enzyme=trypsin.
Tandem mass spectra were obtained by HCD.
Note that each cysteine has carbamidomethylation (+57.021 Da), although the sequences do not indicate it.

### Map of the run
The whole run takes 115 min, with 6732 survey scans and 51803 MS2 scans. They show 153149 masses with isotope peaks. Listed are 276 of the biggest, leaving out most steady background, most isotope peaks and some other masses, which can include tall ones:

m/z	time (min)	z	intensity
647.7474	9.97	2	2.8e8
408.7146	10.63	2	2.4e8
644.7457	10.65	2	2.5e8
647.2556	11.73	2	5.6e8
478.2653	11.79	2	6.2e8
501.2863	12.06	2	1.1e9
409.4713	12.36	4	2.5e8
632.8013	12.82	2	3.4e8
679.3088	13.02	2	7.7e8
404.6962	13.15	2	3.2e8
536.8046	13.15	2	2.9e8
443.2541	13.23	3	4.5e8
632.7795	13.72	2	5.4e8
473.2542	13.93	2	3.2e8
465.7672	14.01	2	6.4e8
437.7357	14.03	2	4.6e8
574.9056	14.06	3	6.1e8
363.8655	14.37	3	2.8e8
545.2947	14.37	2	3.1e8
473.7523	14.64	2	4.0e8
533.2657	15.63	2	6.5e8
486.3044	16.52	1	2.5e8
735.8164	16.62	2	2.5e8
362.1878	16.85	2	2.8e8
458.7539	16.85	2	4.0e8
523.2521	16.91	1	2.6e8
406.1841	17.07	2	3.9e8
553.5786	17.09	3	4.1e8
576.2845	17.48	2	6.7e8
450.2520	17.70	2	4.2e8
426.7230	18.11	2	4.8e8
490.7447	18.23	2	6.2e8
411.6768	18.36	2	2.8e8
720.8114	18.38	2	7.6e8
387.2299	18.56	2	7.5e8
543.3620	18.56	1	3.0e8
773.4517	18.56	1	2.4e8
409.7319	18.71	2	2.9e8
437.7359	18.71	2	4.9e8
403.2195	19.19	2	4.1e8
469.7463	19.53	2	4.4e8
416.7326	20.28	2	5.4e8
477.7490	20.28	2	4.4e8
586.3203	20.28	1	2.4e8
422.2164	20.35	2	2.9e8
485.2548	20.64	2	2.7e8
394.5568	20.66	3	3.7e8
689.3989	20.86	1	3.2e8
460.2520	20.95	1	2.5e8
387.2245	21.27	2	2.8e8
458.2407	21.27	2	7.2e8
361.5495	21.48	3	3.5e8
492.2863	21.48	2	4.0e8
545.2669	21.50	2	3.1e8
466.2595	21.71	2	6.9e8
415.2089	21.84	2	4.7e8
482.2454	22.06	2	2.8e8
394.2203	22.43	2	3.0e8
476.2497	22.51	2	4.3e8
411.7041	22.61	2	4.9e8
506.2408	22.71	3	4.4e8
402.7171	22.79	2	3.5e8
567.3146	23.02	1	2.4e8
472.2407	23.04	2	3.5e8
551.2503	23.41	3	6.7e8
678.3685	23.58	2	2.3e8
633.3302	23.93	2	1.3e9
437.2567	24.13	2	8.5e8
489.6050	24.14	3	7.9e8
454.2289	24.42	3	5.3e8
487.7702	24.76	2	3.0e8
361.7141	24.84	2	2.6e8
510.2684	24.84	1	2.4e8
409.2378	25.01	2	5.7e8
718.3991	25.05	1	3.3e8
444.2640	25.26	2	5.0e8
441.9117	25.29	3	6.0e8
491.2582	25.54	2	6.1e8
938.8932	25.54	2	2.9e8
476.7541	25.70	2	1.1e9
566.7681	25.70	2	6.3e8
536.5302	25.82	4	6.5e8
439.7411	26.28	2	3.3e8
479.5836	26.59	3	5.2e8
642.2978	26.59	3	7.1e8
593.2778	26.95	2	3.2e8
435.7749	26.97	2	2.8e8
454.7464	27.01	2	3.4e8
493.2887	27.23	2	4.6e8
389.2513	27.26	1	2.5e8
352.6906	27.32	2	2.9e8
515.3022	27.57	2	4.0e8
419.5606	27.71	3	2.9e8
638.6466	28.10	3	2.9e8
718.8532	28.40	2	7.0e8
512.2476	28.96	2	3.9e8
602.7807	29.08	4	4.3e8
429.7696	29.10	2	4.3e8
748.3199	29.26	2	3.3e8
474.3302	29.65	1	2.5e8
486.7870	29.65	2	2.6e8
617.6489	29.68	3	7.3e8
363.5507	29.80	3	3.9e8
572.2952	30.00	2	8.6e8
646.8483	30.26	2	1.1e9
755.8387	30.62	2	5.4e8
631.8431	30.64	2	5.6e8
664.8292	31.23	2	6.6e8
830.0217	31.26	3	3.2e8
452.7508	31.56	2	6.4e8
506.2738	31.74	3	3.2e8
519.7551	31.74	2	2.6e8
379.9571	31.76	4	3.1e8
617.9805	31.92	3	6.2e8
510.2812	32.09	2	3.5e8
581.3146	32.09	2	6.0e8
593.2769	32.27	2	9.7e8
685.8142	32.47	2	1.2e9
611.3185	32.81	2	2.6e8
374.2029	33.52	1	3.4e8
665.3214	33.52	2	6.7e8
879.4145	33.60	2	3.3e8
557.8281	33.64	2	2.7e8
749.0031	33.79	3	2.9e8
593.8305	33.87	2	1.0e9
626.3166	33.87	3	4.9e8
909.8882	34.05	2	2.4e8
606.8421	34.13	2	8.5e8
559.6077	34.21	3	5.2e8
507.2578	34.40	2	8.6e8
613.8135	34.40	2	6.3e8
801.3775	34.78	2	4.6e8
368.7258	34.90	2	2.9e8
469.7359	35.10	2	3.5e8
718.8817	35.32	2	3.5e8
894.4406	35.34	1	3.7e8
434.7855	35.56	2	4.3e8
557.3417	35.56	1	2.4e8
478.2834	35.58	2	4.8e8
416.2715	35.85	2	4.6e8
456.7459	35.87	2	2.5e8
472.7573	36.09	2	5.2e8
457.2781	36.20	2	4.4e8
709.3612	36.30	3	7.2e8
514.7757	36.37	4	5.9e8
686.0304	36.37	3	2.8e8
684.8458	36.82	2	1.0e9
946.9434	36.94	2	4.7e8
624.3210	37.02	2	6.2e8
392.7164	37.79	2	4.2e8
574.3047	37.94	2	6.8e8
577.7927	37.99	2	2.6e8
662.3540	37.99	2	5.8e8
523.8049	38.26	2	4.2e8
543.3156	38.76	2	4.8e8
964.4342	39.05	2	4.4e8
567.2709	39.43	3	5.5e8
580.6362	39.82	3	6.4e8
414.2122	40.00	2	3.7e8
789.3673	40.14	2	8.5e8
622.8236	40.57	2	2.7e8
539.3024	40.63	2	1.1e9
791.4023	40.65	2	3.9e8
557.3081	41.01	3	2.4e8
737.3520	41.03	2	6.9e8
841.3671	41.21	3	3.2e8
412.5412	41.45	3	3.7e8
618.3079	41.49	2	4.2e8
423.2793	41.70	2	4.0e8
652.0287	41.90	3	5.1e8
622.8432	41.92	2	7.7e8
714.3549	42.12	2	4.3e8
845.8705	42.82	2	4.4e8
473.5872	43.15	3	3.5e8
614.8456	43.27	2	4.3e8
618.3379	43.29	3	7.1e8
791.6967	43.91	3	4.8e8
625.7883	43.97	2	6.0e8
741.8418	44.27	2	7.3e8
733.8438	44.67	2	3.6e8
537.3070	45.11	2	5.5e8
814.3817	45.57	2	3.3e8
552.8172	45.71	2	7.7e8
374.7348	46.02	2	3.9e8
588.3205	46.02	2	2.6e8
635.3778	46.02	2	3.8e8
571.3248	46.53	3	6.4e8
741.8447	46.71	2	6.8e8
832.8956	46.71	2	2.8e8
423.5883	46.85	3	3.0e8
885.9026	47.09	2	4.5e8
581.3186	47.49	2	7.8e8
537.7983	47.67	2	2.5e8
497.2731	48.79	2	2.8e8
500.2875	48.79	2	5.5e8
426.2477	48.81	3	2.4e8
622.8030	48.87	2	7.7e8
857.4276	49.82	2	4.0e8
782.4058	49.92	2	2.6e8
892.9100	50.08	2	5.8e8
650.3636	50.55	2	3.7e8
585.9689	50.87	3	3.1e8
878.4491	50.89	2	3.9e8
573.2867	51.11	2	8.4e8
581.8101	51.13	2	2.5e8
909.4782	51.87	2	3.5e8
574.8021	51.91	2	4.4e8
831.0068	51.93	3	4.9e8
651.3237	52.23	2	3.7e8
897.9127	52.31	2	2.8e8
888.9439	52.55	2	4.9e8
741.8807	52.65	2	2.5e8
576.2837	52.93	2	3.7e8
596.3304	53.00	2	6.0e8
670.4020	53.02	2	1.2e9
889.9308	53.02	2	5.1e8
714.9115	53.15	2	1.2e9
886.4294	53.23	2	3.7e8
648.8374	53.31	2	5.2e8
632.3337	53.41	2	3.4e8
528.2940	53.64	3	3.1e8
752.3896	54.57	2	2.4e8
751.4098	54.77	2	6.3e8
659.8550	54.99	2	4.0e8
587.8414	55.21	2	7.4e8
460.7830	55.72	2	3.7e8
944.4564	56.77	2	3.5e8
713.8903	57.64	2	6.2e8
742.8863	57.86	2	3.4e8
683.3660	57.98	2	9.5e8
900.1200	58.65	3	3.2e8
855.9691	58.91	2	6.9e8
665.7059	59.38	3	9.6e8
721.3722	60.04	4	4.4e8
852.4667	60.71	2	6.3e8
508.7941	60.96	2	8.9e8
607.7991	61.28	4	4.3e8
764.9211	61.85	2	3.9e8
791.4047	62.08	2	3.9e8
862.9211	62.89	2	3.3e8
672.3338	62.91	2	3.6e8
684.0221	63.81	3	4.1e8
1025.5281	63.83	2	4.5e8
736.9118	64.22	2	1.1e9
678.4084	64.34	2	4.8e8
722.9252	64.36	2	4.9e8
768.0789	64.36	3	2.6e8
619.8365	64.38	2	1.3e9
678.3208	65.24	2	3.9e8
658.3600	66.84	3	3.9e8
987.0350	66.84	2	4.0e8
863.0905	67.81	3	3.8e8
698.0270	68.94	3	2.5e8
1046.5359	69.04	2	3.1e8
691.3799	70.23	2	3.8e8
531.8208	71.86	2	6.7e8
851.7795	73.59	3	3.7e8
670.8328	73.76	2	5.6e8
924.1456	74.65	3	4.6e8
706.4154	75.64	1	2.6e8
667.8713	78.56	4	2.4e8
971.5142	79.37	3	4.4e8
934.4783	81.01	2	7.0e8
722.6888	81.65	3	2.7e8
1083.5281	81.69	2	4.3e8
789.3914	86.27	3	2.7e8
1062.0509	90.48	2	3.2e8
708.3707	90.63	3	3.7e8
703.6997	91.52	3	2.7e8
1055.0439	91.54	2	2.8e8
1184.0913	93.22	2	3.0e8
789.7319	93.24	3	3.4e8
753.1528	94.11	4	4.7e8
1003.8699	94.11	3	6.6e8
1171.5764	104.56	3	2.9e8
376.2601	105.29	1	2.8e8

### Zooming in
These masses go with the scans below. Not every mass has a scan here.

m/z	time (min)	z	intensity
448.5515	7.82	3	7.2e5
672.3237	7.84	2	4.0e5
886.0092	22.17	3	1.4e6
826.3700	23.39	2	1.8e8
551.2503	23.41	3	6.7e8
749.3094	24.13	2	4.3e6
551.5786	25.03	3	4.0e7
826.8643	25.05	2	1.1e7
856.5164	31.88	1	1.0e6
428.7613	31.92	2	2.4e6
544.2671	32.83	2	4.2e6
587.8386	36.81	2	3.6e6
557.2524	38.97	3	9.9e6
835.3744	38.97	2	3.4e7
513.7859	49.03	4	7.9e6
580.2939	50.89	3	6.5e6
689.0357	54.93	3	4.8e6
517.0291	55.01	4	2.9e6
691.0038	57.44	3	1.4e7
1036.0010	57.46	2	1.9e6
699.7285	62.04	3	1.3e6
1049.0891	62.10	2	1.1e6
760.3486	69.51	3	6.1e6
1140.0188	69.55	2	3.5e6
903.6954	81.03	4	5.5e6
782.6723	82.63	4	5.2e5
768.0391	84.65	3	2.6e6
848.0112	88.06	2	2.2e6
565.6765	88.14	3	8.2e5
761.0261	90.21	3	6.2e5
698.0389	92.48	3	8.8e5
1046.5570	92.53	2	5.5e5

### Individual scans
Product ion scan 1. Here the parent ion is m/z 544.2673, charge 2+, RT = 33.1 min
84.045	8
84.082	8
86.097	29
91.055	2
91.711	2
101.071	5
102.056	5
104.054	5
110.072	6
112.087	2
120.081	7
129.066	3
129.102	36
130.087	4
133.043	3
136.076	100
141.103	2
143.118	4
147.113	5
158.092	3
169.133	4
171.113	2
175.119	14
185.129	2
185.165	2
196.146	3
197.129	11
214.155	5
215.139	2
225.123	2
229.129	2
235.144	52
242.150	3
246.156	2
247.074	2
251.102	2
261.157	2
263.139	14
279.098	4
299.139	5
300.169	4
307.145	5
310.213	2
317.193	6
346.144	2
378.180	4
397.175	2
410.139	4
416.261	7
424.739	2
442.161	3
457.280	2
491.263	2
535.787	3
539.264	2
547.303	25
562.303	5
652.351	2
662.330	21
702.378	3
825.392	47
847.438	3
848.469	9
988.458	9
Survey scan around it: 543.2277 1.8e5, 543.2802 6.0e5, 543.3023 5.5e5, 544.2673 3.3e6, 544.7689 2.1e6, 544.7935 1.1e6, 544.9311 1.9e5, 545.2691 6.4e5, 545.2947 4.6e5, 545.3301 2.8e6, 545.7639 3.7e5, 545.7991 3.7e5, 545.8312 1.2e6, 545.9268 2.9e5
Best candidate: VYYDMVAAR
Confidence: 0.99
Close rivals: none found
Fragment ions: immonium M at 104.054; immonium R-NH3 at 112.087; immonium Y at 136.076; int VA-CO at 143.118; y1-NH3 at 158.092; int VA at 171.113; y1 at 175.119; y2-NH3 at 229.129; a2 at 235.144; int VAA at 242.150; y2 at 246.156; int DM at 247.074; int YD-CO at 251.102; b2 at 263.139; int YD at 279.098; y3-NH3 at 300.169; y3 at 317.193; int DMV at 346.144; int YDM at 410.139; y4 at 416.261; int YYD at 442.161; y5 at 547.303; y6 at 662.330; y7 at 825.392; y8 at 988.458

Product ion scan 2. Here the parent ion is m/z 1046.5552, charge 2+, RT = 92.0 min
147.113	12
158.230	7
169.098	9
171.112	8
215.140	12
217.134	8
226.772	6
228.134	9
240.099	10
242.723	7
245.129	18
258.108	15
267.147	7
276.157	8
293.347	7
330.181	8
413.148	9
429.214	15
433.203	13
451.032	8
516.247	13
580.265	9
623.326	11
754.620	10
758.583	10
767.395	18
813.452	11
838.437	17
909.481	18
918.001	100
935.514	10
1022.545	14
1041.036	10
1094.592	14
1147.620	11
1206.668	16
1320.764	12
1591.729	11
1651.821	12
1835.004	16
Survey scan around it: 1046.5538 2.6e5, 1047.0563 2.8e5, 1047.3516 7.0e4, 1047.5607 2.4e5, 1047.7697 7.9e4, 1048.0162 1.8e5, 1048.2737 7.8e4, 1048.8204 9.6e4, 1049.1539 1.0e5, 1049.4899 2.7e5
Best candidate: EQPPYASILALAASGFSLEK
Confidence: 0.90
Close rivals: none found
Fragment ions: y1 at 147.113; b2-H2O at 240.099; b2 at 258.108; y2 at 276.157; int PPYA at 429.214; int PPYAS at 516.247; y7 at 767.395; y8 at 838.437; y9 at 909.481; y18²⁺ at 918.001; y10 at 1022.545; y12 at 1206.668; y18 at 1835.004

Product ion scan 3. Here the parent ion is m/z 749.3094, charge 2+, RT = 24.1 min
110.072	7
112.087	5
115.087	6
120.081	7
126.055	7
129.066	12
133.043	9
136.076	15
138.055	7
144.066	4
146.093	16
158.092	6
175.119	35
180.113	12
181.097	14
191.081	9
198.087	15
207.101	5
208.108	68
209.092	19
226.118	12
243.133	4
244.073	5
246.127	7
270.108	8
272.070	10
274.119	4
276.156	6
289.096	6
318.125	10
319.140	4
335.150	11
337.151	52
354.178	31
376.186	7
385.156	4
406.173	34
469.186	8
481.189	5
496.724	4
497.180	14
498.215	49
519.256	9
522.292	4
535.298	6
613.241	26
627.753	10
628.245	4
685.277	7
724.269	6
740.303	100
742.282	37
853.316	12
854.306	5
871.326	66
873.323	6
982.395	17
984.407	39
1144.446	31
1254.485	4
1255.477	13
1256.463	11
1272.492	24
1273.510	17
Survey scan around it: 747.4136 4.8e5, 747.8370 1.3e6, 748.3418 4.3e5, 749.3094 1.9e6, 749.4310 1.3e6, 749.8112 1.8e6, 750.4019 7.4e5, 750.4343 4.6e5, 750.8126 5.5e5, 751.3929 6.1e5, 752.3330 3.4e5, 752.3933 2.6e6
Best candidate: QPQCLEEDYCR
Confidence: 0.99
Close rivals: none found
Fragment ions: immonium R-NH3 at 112.087; immonium C(cam) at 133.043; immonium Y at 136.076; y1-NH3 at 158.092; y1 at 175.119; b2-H2O at 208.108; b2-NH3 at 209.092; b2 at 226.118; int LE at 243.133; int QC at 289.096; y2-NH3 at 318.125; y2 at 335.150; b3-NH3 at 337.151; b3 at 354.178; y3-NH3 at 481.189; b4-NH3 at 497.180; y3 at 498.215; y4 at 613.241; y9-H2O²⁺ at 627.753; y9-NH3²⁺ at 628.245; y10²⁺ at 685.277; y5-H2O at 724.269; parent-H2O²⁺ at 740.303; y5 at 742.282; y6-H2O at 853.316; y6-NH3 at 854.306; y6 at 871.326; b8-H2O at 982.395; y7 at 984.407; y8 at 1144.446; y9-H2O at 1254.485; y9-NH3 at 1255.477; y9 at 1272.492

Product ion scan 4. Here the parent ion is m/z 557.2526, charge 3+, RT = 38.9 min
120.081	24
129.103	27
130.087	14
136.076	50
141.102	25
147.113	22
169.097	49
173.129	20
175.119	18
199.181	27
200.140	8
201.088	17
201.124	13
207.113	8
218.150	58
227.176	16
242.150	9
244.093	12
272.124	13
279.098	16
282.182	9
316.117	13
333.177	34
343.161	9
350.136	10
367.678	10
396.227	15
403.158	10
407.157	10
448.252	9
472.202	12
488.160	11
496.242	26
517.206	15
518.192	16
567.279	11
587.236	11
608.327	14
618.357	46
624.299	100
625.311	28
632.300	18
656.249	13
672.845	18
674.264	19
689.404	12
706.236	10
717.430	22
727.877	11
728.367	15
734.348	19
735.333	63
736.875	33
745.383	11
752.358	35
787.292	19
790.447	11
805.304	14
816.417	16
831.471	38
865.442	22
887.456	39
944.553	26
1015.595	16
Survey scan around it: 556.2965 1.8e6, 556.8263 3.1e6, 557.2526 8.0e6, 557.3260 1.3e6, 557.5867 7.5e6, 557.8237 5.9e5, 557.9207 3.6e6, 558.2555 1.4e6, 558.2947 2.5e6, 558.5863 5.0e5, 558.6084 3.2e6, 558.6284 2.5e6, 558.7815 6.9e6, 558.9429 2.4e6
Best candidate: VGDAEDSMIQGAYDAK
Confidence: 0.99
Close rivals: none found
Fragment ions: a2 at 129.103; y1-NH3 at 130.087; immonium Y at 136.076; y1 at 147.113; y2-H2O at 200.140; int AE at 201.088; y2-NH3 at 201.124; y2 at 218.150; int IQ at 242.150; int GDA at 244.093; b3 at 272.124; int YD at 279.098; y3 at 333.177; b4 at 343.161; int AYD at 350.136; y7-H2O²⁺ at 367.678; int GAYD at 407.157; b5 at 472.202; y4 at 496.242; y5 at 567.279; b6 at 587.236; y6 at 624.299; b7-H2O at 656.249; b7 at 674.264; y7-H2O at 734.348; y7-NH3 at 735.333; y7 at 752.358; b8-H2O at 787.292; b8 at 805.304; y8 at 865.442

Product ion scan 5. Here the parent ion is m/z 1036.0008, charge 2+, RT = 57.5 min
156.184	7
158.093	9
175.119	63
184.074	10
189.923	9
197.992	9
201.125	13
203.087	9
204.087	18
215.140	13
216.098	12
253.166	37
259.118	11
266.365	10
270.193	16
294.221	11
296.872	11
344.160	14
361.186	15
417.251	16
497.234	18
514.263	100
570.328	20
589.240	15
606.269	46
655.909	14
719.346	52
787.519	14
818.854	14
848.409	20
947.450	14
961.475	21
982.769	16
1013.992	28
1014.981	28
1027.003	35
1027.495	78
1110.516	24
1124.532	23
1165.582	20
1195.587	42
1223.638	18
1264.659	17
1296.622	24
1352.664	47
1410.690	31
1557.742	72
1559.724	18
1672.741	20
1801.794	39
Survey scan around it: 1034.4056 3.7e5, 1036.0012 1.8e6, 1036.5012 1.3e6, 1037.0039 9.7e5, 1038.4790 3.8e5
Best candidate: LREDFNTAYLELGGMGER
Confidence: 0.99
Close rivals: none found
Fragment ions: y1-NH3 at 158.093; y1 at 175.119; int NT at 216.098; b2-NH3 at 253.166; b2 at 270.193; y3-NH3 at 344.160; y3 at 361.186; b4-NH3 at 497.234; b4 at 514.263; y6-NH3 at 589.240; y6 at 606.269; y7 at 719.346; y8 at 848.409; b8 at 947.450; y9 at 961.475; parent-H2O²⁺ at 1027.003; parent-NH3²⁺ at 1027.495; b9 at 1110.516; y10 at 1124.532; y11 at 1195.587; y12 at 1296.622; b11 at 1352.664; y13 at 1410.690; y14 at 1557.742; y15 at 1672.741; y16 at 1801.794

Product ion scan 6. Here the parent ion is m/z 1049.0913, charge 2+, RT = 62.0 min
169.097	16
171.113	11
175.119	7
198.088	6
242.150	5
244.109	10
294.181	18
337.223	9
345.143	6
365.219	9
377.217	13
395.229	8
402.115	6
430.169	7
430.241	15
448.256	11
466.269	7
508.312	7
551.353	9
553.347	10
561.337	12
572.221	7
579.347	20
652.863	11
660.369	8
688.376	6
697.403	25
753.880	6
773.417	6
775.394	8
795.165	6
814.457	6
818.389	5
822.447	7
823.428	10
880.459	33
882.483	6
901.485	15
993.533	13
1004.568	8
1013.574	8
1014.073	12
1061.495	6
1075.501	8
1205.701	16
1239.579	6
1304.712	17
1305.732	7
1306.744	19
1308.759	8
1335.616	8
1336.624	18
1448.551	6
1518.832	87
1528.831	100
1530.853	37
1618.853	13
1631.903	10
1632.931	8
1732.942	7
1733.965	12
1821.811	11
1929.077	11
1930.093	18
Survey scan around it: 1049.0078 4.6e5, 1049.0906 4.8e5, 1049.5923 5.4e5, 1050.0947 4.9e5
Best candidate: APPVTLPDTPNIALPAVPASR
Confidence: 0.99
Close rivals: none found
Fragment ions: b2 at 169.097; y1 at 175.119; int PPV at 294.181; a4 at 337.223; b4 at 365.219; int PPVT at 395.229; y4 at 430.241; b5-H2O at 448.256; b5 at 466.269; int PPVTL at 508.312; a6 at 551.353; b6-H2O at 561.337; b6 at 579.347; y7 at 697.403; b8-H2O at 773.417; y20-H2O²⁺ at 1004.568; y20²⁺ at 1013.574; y20²⁺ iso1 at 1014.073; y12 at 1205.701; y13 at 1306.744; y15 at 1518.832; y16 at 1631.903; y17 at 1732.942; y19 at 1929.077; y19 iso1 at 1930.093

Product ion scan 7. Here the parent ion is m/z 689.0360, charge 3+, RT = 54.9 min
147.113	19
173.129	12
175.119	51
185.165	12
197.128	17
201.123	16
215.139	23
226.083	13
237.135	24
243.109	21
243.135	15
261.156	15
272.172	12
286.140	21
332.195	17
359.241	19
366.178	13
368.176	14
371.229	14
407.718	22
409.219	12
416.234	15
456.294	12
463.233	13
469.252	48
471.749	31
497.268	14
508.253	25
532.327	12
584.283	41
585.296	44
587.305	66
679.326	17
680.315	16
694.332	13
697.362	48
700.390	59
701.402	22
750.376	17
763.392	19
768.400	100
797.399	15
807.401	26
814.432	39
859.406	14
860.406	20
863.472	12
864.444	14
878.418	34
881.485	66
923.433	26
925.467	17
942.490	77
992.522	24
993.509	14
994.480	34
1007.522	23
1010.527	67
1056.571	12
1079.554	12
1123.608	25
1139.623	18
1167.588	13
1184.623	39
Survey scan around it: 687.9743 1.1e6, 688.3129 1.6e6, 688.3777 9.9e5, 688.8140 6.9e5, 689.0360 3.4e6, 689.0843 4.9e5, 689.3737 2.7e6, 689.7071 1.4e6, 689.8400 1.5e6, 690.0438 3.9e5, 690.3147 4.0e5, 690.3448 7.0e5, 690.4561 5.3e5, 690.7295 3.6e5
Best candidate: KLETDINQLEIALDHANK
Confidence: 0.99
Close rivals: none found
Fragment ions: y1 at 147.113; int LE-CO at 215.139; int NQ at 243.109; int LE at 243.135; y2 at 261.156; y3 at 332.195; int LDH at 366.178; b3 at 371.229; b7²⁺ at 407.718; b8-NH3²⁺ at 463.233; y4 at 469.252; b8²⁺ at 471.749; y5 at 584.283; b5 at 587.305; y6 at 697.362; b6 at 700.390; y7 at 768.400; b7-NH3 at 797.399; b7 at 814.432; y8-H2O at 863.472; y8 at 881.485; b8-NH3 at 925.467; b8 at 942.490; y9-H2O at 992.522; y9-NH3 at 993.509; y9 at 1010.527; y10 at 1123.608; b10-NH3 at 1167.588; b10 at 1184.623

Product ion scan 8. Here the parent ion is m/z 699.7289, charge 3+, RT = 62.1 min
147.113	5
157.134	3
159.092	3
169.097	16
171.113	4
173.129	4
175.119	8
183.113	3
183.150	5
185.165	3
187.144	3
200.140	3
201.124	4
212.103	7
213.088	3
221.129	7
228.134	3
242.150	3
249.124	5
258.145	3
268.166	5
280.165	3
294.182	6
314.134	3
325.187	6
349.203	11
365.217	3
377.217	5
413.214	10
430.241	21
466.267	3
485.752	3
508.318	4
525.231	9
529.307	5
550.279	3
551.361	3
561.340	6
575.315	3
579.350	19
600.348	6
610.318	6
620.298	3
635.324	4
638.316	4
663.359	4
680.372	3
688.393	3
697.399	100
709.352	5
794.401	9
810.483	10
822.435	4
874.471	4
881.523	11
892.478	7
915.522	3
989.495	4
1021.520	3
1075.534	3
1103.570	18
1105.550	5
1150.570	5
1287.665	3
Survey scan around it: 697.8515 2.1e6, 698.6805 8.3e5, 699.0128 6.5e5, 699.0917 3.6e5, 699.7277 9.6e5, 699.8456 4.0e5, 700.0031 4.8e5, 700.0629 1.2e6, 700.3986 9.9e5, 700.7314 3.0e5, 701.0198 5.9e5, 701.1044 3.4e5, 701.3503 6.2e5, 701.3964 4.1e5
The same neutral mass as scan 6, in a different charge state and at about the same time. Recurring here: that scan's b2, b4, b5, b6, y1, y4 and y7.
Best candidate: APPVTLPDTPNIALPAVPASR
Confidence: 0.99
Close rivals: none found
Fragment ions: b2 at 169.097; int AV at 171.113; int VT-CO at 173.129; y1 at 175.119; int VT-H2O at 183.113; int NI-CO at 200.140; int VT at 201.124; int PN at 212.103; int PD at 213.088; int NI at 228.134; int PAV at 268.166; int PPV at 294.182; int PDT at 314.134; int PNI at 325.187; y7²⁺ at 349.203; b4 at 365.217; y4-NH3 at 413.214; y4 at 430.241; b5 at 466.267; int PDTPN at 525.231; y5 at 529.307; b6-H2O at 561.340; b6 at 579.350; y6 at 600.348; int PDTPNI at 638.316; y7-NH3 at 680.372; y7 at 697.399; y8 at 810.483; b9-H2O at 874.471; y9 at 881.523; b9 at 892.478; b11 at 1103.570

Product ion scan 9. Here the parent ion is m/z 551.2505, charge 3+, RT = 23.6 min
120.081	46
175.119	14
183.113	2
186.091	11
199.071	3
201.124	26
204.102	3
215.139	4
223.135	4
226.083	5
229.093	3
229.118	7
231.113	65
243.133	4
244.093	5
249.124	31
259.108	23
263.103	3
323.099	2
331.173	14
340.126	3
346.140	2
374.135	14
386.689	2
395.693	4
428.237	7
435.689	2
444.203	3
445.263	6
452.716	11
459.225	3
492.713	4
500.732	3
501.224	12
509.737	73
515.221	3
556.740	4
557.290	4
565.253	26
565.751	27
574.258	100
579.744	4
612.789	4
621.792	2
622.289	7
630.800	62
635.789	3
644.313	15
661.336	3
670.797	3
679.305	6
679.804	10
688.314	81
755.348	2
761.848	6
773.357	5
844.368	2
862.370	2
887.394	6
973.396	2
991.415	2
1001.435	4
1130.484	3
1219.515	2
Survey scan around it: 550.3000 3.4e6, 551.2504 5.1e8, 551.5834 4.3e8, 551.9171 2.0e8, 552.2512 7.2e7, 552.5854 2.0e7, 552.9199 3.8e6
Best candidate: EFDLENNESENRR
Confidence: 0.99
Close rivals: none found
Fragment ions: immonium F at 120.081; y1 at 175.119; int DL-CO at 201.124; int LE-CO at 215.139; y3²⁺ at 223.135; int EN-H2O at 226.083; int NN at 229.093; int DL at 229.118; int LE at 243.133; int EN at 244.093; a2 at 249.124; b2-H2O at 259.108; int FD at 263.103; y5²⁺ at 331.173; b3-H2O at 374.135; y6-H2O²⁺ at 386.689; y6²⁺ at 395.693; y3-NH3 at 428.237; y7-NH3²⁺ at 444.203; y3 at 445.263; y7²⁺ at 452.716; y8-H2O²⁺ at 500.732; y8-NH3²⁺ at 501.224; y8²⁺ at 509.737; y9-H2O²⁺ at 565.253; y9-NH3²⁺ at 565.751; y9²⁺ at 574.258; y10-H2O²⁺ at 621.792; y10-NH3²⁺ at 622.289; y10²⁺ at 630.800; y5-NH3 at 644.313; y5 at 661.336; y11-H2O²⁺ at 679.305; y11-NH3²⁺ at 679.804; y11²⁺ at 688.314; y12²⁺ at 761.848; y6-NH3 at 773.357; y7-NH3 at 887.394; b8-H2O at 973.396; y8-NH3 at 1001.435; y9-NH3 at 1130.484

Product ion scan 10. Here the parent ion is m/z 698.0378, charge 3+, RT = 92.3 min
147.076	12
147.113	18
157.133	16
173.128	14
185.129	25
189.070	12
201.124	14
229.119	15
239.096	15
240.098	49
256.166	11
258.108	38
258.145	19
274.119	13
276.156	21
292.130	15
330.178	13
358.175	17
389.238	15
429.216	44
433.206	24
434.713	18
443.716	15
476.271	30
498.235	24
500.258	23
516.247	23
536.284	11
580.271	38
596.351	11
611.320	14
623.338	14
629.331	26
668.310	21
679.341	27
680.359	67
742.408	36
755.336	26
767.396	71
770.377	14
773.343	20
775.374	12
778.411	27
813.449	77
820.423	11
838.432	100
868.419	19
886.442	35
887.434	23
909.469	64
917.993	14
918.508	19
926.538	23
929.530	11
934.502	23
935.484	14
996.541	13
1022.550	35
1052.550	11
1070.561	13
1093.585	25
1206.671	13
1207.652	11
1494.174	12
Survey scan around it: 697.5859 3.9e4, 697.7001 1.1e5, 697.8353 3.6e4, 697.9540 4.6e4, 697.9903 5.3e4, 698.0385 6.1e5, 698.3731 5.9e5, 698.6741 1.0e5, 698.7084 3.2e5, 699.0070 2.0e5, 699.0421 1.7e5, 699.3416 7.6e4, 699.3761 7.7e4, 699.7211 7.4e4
Same neutral mass as scan 2, in a different charge state and at about the same time. Shared peaks include that scan's y1, y2, y7, y8, y9, y10, y12 and y18²⁺.
Best candidate: EQPPYASILALAASGFSLEK
Confidence: 0.99
Close rivals: none found
Fragment ions: y1 at 147.113; int LA-CO at 157.133; int SI-CO at 173.128; int LA at 185.129; int SI at 201.124; b2-H2O at 240.098; int ALA at 256.166; b2 at 258.108; y2-H2O at 258.145; int SGF-H2O at 274.119; y2 at 276.156; int SGF at 292.130; int PPY at 358.175; y3 at 389.238; int PPYA at 429.216; y4 at 476.271; int PPYAS at 516.247; y5 at 623.338; int PPYASI at 629.331; b6-H2O at 668.310; y6 at 680.359; b7-H2O at 755.336; y7 at 767.396; b7 at 773.343; y8-H2O at 820.423; y8 at 838.432; b8-H2O at 868.419; b8 at 886.442; y9 at 909.469; y18²⁺ at 917.993; y10 at 1022.550; b10-H2O at 1052.550; b10 at 1070.561; y11 at 1093.585; y12 at 1206.671

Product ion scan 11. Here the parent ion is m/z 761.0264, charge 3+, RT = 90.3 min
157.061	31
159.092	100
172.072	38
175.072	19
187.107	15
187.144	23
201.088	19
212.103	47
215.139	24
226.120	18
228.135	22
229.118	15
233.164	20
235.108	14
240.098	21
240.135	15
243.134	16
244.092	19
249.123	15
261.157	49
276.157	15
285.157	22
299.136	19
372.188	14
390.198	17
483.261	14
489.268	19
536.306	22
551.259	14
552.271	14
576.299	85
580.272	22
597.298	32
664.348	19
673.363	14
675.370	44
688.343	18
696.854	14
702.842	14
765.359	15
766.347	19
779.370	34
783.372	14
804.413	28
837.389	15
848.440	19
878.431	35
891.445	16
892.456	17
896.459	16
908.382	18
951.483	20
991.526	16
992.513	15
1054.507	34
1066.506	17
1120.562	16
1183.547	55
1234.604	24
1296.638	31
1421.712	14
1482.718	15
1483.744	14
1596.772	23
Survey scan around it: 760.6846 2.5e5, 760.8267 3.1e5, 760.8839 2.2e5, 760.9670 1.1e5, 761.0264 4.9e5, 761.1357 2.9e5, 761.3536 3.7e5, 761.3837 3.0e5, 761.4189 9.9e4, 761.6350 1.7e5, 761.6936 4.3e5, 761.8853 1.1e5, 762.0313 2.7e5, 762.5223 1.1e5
Best candidate: SDPNSAINWIEYMSHFIEK
Confidence: 0.98
Close rivals: none found
Fragment ions: immonium W at 159.092; a2 at 175.072; y2 at 276.157; int PNS at 299.136; y6-NH3²⁺ at 372.188; int PNSAI at 483.261; y4 at 536.306; y5 at 673.363; y7 at 891.445; y7 iso1 at 892.456; y8 at 1054.507; y9 at 1183.547; y10 at 1296.638; y11 at 1482.718; y12 at 1596.772
Further peaks fit a co-eluting peptide: GNILNQHTLENWLLAEQDFEVSVENK (4+, m/z 760.89): b2 at 172.072; y2 at 261.157; b3 at 285.157; y3 at 390.198; y4 at 489.268; y5 at 576.299; y6 at 675.370; y7 at 804.413; y8 at 951.483; y9 at 1066.506

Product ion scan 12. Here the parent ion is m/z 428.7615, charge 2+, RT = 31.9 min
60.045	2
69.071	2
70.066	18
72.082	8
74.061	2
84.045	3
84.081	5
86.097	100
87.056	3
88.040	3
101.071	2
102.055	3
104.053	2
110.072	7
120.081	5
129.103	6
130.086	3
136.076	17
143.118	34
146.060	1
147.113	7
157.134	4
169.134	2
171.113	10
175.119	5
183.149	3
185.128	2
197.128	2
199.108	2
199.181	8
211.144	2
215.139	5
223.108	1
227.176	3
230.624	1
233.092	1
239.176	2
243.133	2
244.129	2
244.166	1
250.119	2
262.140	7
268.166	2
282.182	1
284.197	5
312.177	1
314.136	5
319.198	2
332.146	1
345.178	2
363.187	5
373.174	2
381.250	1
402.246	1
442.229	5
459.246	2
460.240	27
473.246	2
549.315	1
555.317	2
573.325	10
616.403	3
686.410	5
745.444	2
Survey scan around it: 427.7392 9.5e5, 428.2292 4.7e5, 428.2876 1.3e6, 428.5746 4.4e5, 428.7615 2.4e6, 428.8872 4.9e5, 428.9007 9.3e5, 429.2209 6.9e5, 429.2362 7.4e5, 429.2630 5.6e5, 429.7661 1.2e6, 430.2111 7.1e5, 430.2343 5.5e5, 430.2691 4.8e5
Best candidate: GLILPTDK
Confidence: 0.99
Close rivals: none found
Fragment ions: immonium P at 70.066; immonium T at 74.061; immonium K-NH3 at 84.081; immonium L/I at 86.097; immonium D at 88.040; y1-H2O at 129.103; y1-NH3 at 130.086; a2 at 143.118; y1 at 147.113; b2 at 171.113; int LP-CO at 183.149; int PT at 199.108; int LI-CO at 199.181; int LP at 211.144; int LI at 227.176; y4²⁺ at 230.624; y2-H2O at 244.129; y2 at 262.140; b3 at 284.197; int PTD at 314.136; y3-H2O at 345.178; y3 at 363.187; y4-H2O at 442.229; y4 at 460.240; y5-H2O at 555.317; y5 at 573.325; y6 at 686.410

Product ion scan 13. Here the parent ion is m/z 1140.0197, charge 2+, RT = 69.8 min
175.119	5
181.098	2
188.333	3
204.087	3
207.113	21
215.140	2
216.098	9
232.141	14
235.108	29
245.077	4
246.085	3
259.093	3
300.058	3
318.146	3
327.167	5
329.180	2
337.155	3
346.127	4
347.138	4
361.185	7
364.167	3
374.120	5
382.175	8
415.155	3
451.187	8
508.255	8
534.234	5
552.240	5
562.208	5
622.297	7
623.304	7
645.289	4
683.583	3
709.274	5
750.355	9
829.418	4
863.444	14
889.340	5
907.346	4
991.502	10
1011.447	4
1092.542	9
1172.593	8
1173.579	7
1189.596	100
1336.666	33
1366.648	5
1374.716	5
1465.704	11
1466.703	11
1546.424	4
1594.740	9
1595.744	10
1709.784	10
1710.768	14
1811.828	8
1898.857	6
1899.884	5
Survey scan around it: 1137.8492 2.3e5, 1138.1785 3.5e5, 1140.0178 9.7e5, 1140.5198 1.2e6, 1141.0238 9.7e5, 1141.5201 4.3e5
Best candidate: SFFSTDEEFPTQLQNFEGR
Confidence: 0.99
Close rivals: none found
Fragment ions: y1 at 175.119; a2 at 207.113; y2 at 232.141; b2 at 235.108; int DE at 245.077; int EE at 259.093; int PTQ at 327.167; int TDE at 346.127; y3 at 361.185; b3-H2O at 364.167; int DEE at 374.120; b3 at 382.175; y4 at 508.255; b5-H2O at 552.240; y5 at 622.297; y6 at 750.355; y7 at 863.444; y8 at 991.502; y9 at 1092.542; y10 at 1189.596; y11 at 1336.666; y12 at 1465.704; y12 iso1 at 1466.703; y13 at 1594.740; y13 iso1 at 1595.744; y14 at 1709.784

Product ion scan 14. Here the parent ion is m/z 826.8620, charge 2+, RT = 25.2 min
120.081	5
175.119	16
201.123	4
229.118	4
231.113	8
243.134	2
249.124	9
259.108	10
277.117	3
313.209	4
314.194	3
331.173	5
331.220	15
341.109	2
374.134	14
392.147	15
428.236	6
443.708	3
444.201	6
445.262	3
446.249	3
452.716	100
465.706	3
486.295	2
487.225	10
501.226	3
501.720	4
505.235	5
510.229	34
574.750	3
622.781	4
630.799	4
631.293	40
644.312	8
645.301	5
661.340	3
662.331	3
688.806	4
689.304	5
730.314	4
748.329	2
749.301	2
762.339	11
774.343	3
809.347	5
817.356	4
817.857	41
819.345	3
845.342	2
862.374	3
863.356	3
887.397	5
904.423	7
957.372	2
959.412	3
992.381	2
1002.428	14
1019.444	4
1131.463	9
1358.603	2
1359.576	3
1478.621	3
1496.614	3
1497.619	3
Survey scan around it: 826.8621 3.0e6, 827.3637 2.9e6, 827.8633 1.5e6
Relative to scan 9, the neutral mass is about 0.98 Da heavier. Shared peaks include scan 9's y1, y3, y5 and y7²⁺. Moved by the same mass, divided by the ion's charge: scan 9's y8²⁺ to 510.229, y9²⁺ to 574.750, y10²⁺ to 631.293, y11²⁺ to 688.806, y12²⁺ to 762.339.
Best candidate: EFDLEN(deam)NESENRR
Confidence: 0.99
Close rivals: none found
Fragment ions: immonium F at 120.081; y1 at 175.119; int DL-CO at 201.123; int DL at 229.118; int LE at 243.134; a2 at 249.124; b2-H2O at 259.108; b2 at 277.117; y2-H2O at 313.209; y2-NH3 at 314.194; y2 at 331.220; b3-H2O at 374.134; b3 at 392.147; y3-NH3 at 428.236; y7-H2O²⁺ at 443.708; y7-NH3²⁺ at 444.201; y3 at 445.262; y7²⁺ at 452.716; b4-H2O at 487.225; y8-H2O²⁺ at 501.226; y8-NH3²⁺ at 501.720; b4 at 505.235; y8²⁺ at 510.229; y9²⁺ at 574.750; y10-NH3²⁺ at 622.781; y10²⁺ at 631.293; y5-NH3 at 644.312; y5 at 661.340; y11²⁺ at 688.806; y11²⁺ iso1 at 689.304; b6 at 749.301; y12²⁺ at 762.339; parent-H2O²⁺ at 817.857; b7-H2O at 845.342; b7 at 863.356; y7-NH3 at 887.397; y7 at 904.423; b8 at 992.381; y8-NH3 at 1002.428; y8 at 1019.444; y9-NH3 at 1131.463; y11-H2O at 1358.603; y11-NH3 at 1359.576; b12 at 1478.621

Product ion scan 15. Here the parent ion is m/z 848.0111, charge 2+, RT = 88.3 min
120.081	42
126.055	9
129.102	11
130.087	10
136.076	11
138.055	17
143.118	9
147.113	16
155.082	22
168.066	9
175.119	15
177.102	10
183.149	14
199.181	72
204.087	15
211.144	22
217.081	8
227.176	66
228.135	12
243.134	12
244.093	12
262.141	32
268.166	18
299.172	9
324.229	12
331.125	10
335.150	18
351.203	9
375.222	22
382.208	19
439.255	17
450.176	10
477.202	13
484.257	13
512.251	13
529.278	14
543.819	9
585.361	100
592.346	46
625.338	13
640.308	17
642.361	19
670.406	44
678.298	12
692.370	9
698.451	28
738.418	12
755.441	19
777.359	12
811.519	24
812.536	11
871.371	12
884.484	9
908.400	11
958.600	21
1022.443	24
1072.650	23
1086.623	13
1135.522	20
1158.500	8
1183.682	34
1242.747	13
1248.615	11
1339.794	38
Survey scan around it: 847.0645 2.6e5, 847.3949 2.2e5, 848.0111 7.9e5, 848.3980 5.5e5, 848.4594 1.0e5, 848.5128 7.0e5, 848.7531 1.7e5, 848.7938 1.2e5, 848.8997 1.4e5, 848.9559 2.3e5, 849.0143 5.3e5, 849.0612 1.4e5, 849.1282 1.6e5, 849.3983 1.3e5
Best candidate: ILEPGLNFLLPIIDK
Confidence: 0.99
Close rivals: none found
Fragment ions: immonium F at 120.081; y1-H2O at 129.102; y1-NH3 at 130.087; y1 at 147.113; int PG at 155.082; int LP-CO at 183.149; a2 at 199.181; int LP at 211.144; b2 at 227.176; int LN at 228.135; int LE at 243.134; y2 at 262.141; int PGL at 268.166; int LLP at 324.229; y3 at 375.222; int PGLN at 382.208; int PIID at 439.255; int PGLNF at 529.278; y5 at 585.361; int PGLNFL at 642.361; y12²⁺ at 670.406; y6 at 698.451; y7 at 811.519; b8 at 884.484; y8 at 958.600; y9 at 1072.650; y11 at 1242.747; y12 at 1339.794

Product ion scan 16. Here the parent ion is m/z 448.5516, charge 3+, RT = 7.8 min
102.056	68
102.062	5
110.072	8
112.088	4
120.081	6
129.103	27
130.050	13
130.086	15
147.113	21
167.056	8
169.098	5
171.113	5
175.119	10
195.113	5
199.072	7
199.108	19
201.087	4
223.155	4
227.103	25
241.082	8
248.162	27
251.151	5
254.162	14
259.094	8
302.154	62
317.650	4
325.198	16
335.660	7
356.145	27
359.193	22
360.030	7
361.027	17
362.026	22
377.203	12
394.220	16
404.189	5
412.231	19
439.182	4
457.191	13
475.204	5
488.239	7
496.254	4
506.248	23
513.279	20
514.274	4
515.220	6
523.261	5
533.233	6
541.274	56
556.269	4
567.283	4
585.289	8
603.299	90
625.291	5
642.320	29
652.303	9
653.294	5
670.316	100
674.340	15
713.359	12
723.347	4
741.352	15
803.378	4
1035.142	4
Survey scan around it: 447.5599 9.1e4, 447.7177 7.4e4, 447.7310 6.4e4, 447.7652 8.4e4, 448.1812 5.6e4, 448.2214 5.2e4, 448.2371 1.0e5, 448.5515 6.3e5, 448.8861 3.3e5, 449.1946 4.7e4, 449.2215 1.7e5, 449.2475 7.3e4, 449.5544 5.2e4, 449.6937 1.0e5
Best candidate: RPASEEAPEETK
Confidence: 0.90
Close rivals: none found
Fragment ions: immonium E at 102.056; immonium R-NH3 at 112.088; y1-H2O at 129.103; y1-NH3 at 130.086; y1 at 147.113; int PA at 169.098; int PE-CO at 199.108; int EA at 201.087; int PE at 227.103; int EE-H2O at 241.082; y2 at 248.162; b2 at 254.162; int EE at 259.094; y5²⁺ at 302.154; b3 at 325.198; b6²⁺ at 335.660; int PEE at 356.145; y3-H2O at 359.193; y3 at 377.203; b4-H2O at 394.220; b4 at 412.231; int PEET at 457.191; y4-H2O at 488.239; y4 at 506.248; a5 at 513.279; b5-H2O at 523.261; b5 at 541.274; y5-H2O at 585.289; y5 at 603.299; a6 at 642.320; b6-H2O at 652.303; b6-NH3 at 653.294; b6 at 670.316; y6 at 674.340; a7 at 713.359; b7-H2O at 723.347; b7 at 741.352; y7 at 803.378

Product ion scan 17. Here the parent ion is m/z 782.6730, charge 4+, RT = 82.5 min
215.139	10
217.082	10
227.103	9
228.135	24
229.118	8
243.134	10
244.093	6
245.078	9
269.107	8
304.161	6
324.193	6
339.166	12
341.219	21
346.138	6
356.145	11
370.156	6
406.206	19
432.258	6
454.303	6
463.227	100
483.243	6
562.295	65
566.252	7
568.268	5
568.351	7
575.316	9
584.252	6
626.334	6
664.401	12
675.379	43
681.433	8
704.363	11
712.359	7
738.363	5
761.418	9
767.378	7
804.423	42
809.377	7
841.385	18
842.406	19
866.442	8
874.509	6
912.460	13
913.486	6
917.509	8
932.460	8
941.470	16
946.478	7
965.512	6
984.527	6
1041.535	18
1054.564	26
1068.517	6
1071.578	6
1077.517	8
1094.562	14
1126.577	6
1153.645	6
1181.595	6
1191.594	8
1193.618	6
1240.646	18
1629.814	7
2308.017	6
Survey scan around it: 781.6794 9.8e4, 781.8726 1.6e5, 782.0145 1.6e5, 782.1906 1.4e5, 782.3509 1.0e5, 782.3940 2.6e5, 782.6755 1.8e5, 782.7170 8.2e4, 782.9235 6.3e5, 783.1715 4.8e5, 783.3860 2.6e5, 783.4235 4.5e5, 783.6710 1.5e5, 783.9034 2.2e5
Best candidate: QVLINLFADGVSIKPEEIDEIEIVGGSSR
Confidence: 0.99
Close rivals: none found
Fragment ions: int EI-CO at 215.139; int DE-CO at 217.082; int PE at 227.103; b2 at 228.135; int ID at 229.118; int EI at 243.134; int ADG at 244.093; int DE at 245.078; b3-NH3 at 324.193; b3 at 341.219; int PEE at 356.145; y4 at 406.206; b4 at 454.303; y5 at 463.227; y6 at 562.295; b5 at 568.351; b6-NH3 at 664.401; y7 at 675.379; b6 at 681.433; y8 at 804.423; y9 at 917.509; b10-NH3 at 1054.564; b10 at 1071.578; b12-NH3 at 1240.646; y15 at 1629.814
Further peaks fit a co-eluting peptide: GVSEVEVVINDFMK (2+, m/z 783.40): y6 at 767.378; y7 at 866.442; y8 at 965.512; y9 at 1094.562; y10 at 1193.618

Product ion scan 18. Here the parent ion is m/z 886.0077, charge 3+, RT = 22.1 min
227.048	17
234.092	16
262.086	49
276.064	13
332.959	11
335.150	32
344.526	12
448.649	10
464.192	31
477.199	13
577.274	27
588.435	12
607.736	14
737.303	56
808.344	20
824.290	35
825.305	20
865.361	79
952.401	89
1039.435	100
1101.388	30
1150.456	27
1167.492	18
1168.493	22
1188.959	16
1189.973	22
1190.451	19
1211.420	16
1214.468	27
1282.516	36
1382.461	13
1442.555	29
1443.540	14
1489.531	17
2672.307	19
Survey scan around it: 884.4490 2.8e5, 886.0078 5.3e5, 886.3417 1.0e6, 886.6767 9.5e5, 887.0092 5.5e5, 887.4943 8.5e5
Best candidate: TCQCNDHANICDQSSGACIECR
Confidence: 0.99
Close rivals: none found
Fragment ions: a2 at 234.092; b2 at 262.086; int CD at 276.064; y2 at 335.150; y3 at 464.192; y4 at 577.274; b10²⁺ at 607.736; y5 at 737.303; y6 at 808.344; y7 at 865.361; y8 at 952.401; y9 at 1039.435; b9 at 1101.388; y10-NH3 at 1150.456; y10 at 1167.492; y10 iso1 at 1168.493; y20-H2O²⁺ at 1188.959; b10 at 1214.468; y11 at 1282.516; y12 at 1442.555; b12 at 1489.531

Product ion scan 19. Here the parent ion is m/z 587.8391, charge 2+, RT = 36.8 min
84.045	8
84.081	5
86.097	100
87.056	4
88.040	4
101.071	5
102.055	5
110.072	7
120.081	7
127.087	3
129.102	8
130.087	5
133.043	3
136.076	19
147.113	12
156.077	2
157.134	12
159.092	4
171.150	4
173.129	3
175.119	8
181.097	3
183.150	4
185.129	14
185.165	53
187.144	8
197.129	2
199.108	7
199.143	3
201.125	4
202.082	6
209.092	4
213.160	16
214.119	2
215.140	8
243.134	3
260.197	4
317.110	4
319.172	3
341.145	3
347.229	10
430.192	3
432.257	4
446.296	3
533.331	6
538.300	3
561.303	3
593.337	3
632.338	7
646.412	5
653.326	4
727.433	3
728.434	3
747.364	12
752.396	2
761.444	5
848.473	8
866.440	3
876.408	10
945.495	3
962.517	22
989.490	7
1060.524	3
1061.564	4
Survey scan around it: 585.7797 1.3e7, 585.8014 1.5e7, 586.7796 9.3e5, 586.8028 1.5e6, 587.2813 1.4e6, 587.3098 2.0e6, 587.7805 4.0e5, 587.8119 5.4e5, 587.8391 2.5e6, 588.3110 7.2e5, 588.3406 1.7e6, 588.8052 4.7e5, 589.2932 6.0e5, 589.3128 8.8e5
Best candidate: LVNSDLSVSIK
Confidence: 0.99
Close rivals: none found
Fragment ions: immonium K-NH3 at 84.081; immonium L/I at 86.097; immonium N at 87.056; immonium D at 88.040; y1-H2O at 129.102; y1-NH3 at 130.087; y1 at 147.113; int LS-CO at 173.129; a2 at 185.165; int LS at 201.125; int NS at 202.082; b2 at 213.160; int VN at 214.119; y2 at 260.197; int NSD at 317.110; y3 at 347.229; int NSDL at 430.192; y4 at 446.296; y5 at 533.331; y6 at 646.412; y7 at 761.444; y8 at 848.473; y9-NH3 at 945.495; y9 at 962.517

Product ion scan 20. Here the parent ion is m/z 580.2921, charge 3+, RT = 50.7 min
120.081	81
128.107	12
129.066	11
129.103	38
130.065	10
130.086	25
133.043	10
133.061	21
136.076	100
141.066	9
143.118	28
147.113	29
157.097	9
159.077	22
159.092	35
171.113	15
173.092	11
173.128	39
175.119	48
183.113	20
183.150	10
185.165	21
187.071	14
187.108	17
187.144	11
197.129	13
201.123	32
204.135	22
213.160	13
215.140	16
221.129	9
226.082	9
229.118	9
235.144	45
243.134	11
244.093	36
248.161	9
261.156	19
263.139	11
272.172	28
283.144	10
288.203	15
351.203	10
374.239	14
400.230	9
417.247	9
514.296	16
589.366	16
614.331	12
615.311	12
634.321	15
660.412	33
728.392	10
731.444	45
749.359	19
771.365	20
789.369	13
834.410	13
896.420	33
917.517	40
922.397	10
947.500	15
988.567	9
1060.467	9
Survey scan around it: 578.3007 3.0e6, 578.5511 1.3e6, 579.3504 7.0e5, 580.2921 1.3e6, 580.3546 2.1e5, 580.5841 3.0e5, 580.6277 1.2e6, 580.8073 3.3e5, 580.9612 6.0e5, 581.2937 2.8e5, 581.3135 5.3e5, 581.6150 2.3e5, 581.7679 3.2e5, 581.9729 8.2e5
Best candidate: VTAGVEAEMHVTYFGK
Confidence: 0.65
Close rivals: something unlisted - 0.35
Fragment ions: immonium F at 120.081; y1-H2O at 129.103; y1-NH3 at 130.086; immonium Y at 136.076; y1 at 147.113; a2 at 173.128; b2-H2O at 183.113; y2-NH3 at 187.108; b2 at 201.123; y2 at 204.135; y3 at 351.203; y5 at 615.311; y7-NH3 at 834.410

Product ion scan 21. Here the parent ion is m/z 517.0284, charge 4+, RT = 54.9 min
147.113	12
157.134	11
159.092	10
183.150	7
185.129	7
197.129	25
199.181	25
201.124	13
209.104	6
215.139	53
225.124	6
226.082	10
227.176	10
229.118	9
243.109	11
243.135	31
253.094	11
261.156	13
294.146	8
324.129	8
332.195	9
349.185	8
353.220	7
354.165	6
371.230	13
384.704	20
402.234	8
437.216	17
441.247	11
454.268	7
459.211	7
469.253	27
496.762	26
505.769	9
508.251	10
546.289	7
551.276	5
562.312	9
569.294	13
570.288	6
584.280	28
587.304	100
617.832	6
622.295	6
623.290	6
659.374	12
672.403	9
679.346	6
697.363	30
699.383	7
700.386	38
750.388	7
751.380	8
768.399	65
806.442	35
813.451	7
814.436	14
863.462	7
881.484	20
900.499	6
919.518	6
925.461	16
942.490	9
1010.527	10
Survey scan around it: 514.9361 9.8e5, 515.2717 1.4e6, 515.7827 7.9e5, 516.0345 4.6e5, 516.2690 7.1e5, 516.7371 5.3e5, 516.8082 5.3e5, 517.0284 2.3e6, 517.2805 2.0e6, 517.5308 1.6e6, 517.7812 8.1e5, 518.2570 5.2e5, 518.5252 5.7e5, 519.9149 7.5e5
Same neutral mass as scan 7, in a different charge state and at about the same time. Shared peaks include that scan's y2, y3, y4, y5, y6, y7, y8 and y9.
Best candidate: KLETDINQLEIALDHANK
Confidence: 0.99
Close rivals: none found
Fragment ions: y1 at 147.113; int IA-CO at 157.134; int IA at 185.129; int DI-CO at 201.124; int HA at 209.104; int LE-CO at 215.139; int LE-H2O at 225.124; int DI at 229.118; int NQ at 243.109; int LE at 243.135; int DH at 253.094; y2 at 261.156; int DHA at 324.129; y3 at 332.195; y6²⁺ at 349.185; b3-H2O at 353.220; b3 at 371.230; y7²⁺ at 384.704; int ALDH at 437.216; y8²⁺ at 441.247; b4-H2O at 454.268; int LETD at 459.211; y4 at 469.253; y9-H2O²⁺ at 496.762; y9²⁺ at 505.769; y10²⁺ at 562.312; b5-H2O at 569.294; y5 at 584.280; b5 at 587.304; y11-NH3²⁺ at 617.832; y6-H2O at 679.346; y6 at 697.363; b6 at 700.386; y7-H2O at 750.388; y7-NH3 at 751.380; y7 at 768.399; b7 at 814.436; y8 at 881.484; b8-NH3 at 925.461; b8 at 942.490; y9 at 1010.527

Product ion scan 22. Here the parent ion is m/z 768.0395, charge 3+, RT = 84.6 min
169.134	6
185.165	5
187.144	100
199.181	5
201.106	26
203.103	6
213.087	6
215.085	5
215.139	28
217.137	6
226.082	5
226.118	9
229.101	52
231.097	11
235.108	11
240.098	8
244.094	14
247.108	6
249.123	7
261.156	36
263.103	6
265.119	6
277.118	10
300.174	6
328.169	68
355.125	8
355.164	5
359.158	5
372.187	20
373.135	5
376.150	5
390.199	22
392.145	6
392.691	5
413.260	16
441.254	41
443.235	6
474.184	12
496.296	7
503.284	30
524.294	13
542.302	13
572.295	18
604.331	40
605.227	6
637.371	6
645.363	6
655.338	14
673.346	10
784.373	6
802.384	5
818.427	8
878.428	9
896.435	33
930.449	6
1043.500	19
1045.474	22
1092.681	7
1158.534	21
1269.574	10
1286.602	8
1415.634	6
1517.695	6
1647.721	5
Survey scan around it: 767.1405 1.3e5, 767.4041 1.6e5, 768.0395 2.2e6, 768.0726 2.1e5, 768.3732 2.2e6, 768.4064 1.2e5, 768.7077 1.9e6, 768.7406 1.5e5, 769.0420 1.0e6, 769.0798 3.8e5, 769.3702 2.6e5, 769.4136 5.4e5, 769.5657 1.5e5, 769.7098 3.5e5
Best candidate: TLPMVLMTEQDFEYTLENK
Confidence: 0.99
Close rivals: none found
Fragment ions: a2 at 187.144; int PM-CO at 201.106; int TE-CO at 203.103; int TE-H2O at 213.087; b2 at 215.139; int PM at 229.101; int TE at 231.097; int DF-CO at 235.108; int QD at 244.094; int YT-H2O at 247.108; int FE-CO at 249.123; y2 at 261.156; int DF at 263.103; int YT at 265.119; int FE at 277.118; int PMV at 328.169; int EQD-H2O at 355.125; int TEQ at 359.158; y3-H2O at 372.187; int EQD at 373.135; y3 at 390.199; int DFE at 392.145; int LPMV at 441.254; b4 at 443.235; int TEQD at 474.184; y4 at 503.284; b5-H2O at 524.294; b5 at 542.302; int PMVLM at 572.295; y5 at 604.331; b6-H2O at 637.371; int PMVLMT at 673.346; y7-H2O at 878.428; y7 at 896.435; y15²⁺ at 930.449; y8 at 1043.500; y9 at 1158.534; y10-NH3 at 1269.574; y10 at 1286.602; y11 at 1415.634; b13-H2O at 1517.695; y13 at 1647.721

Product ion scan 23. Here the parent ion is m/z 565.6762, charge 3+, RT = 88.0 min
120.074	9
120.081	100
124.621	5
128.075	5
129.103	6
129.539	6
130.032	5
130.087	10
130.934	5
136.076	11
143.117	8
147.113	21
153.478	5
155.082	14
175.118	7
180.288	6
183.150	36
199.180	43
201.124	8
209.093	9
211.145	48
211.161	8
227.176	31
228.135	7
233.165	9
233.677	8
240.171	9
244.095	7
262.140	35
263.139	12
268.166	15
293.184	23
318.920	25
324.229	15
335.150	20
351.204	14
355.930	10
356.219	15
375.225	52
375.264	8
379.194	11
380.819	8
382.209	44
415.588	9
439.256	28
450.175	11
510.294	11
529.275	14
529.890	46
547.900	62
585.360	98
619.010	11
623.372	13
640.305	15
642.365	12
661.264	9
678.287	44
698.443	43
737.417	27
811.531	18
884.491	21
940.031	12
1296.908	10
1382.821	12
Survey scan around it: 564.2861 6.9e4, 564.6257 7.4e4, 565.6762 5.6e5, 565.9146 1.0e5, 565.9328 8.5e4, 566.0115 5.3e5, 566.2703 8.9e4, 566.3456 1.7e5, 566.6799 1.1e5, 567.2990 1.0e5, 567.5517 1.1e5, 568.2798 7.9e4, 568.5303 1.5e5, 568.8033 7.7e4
The same neutral mass as scan 15, in a different charge state and at about the same time. The peaks in common include that scan's b2, b8, y1, y2, y3, y5, y6 and y7.
Best candidate: ILEPGLNFLLPIIDK
Confidence: 0.99
Close rivals: none found
Fragment ions: immonium F at 120.081; y1-H2O at 129.103; y1-NH3 at 130.087; y1 at 147.113; int PG at 155.082; int LP-CO at 183.150; a2 at 199.180; int LP at 211.145; b2 at 227.176; int LN at 228.135; y2 at 262.140; int PGL at 268.166; y5²⁺ at 293.184; int LLP at 324.229; b3 at 356.219; y3 at 375.225; int PGLN at 382.209; int PIID at 439.256; b5 at 510.294; int PGLNF at 529.275; y5 at 585.360; b6 at 623.372; int PGLNFL at 642.365; y6 at 698.443; b7 at 737.417; y7 at 811.531; b8 at 884.491

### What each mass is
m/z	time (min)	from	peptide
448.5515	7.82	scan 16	RPASEEAPEETK
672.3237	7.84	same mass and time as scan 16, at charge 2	RPASEEAPEETK
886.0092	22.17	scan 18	TCQCNDHANICDQSSGACIECR
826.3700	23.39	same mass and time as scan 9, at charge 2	EFDLENNESENRR
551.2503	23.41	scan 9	EFDLENNESENRR
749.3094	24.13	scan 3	QPQCLEEDYCR
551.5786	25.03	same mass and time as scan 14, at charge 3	EFDLEN(deam)NESENRR
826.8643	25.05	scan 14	EFDLEN(deam)NESENRR
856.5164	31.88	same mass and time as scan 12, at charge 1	GLILPTDK
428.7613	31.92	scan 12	GLILPTDK
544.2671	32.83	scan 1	VYYDMVAAR
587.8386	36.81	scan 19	LVNSDLSVSIK
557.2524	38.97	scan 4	VGDAEDSMIQGAYDAK
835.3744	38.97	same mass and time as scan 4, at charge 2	VGDAEDSMIQGAYDAK
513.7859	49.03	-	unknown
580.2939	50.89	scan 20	VTAGVEAEMHVTYFGK (uncertain)
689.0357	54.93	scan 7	KLETDINQLEIALDHANK
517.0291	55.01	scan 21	KLETDINQLEIALDHANK
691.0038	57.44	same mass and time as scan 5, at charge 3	LREDFNTAYLELGGMGER
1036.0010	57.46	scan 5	LREDFNTAYLELGGMGER
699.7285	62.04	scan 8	APPVTLPDTPNIALPAVPASR
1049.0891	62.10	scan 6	APPVTLPDTPNIALPAVPASR
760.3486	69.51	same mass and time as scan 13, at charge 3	SFFSTDEEFPTQLQNFEGR
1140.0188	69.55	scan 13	SFFSTDEEFPTQLQNFEGR
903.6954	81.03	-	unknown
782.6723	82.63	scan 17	QVLINLFADGVSIKPEEIDEIEIVGGSSR
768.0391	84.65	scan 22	TLPMVLMTEQDFEYTLENK
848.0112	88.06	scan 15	ILEPGLNFLLPIIDK
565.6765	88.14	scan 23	ILEPGLNFLLPIIDK
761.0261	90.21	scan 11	SDPNSAINWIEYMSHFIEK
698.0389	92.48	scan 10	EQPPYASILALAASGFSLEK
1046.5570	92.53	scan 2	EQPPYASILALAASGFSLEK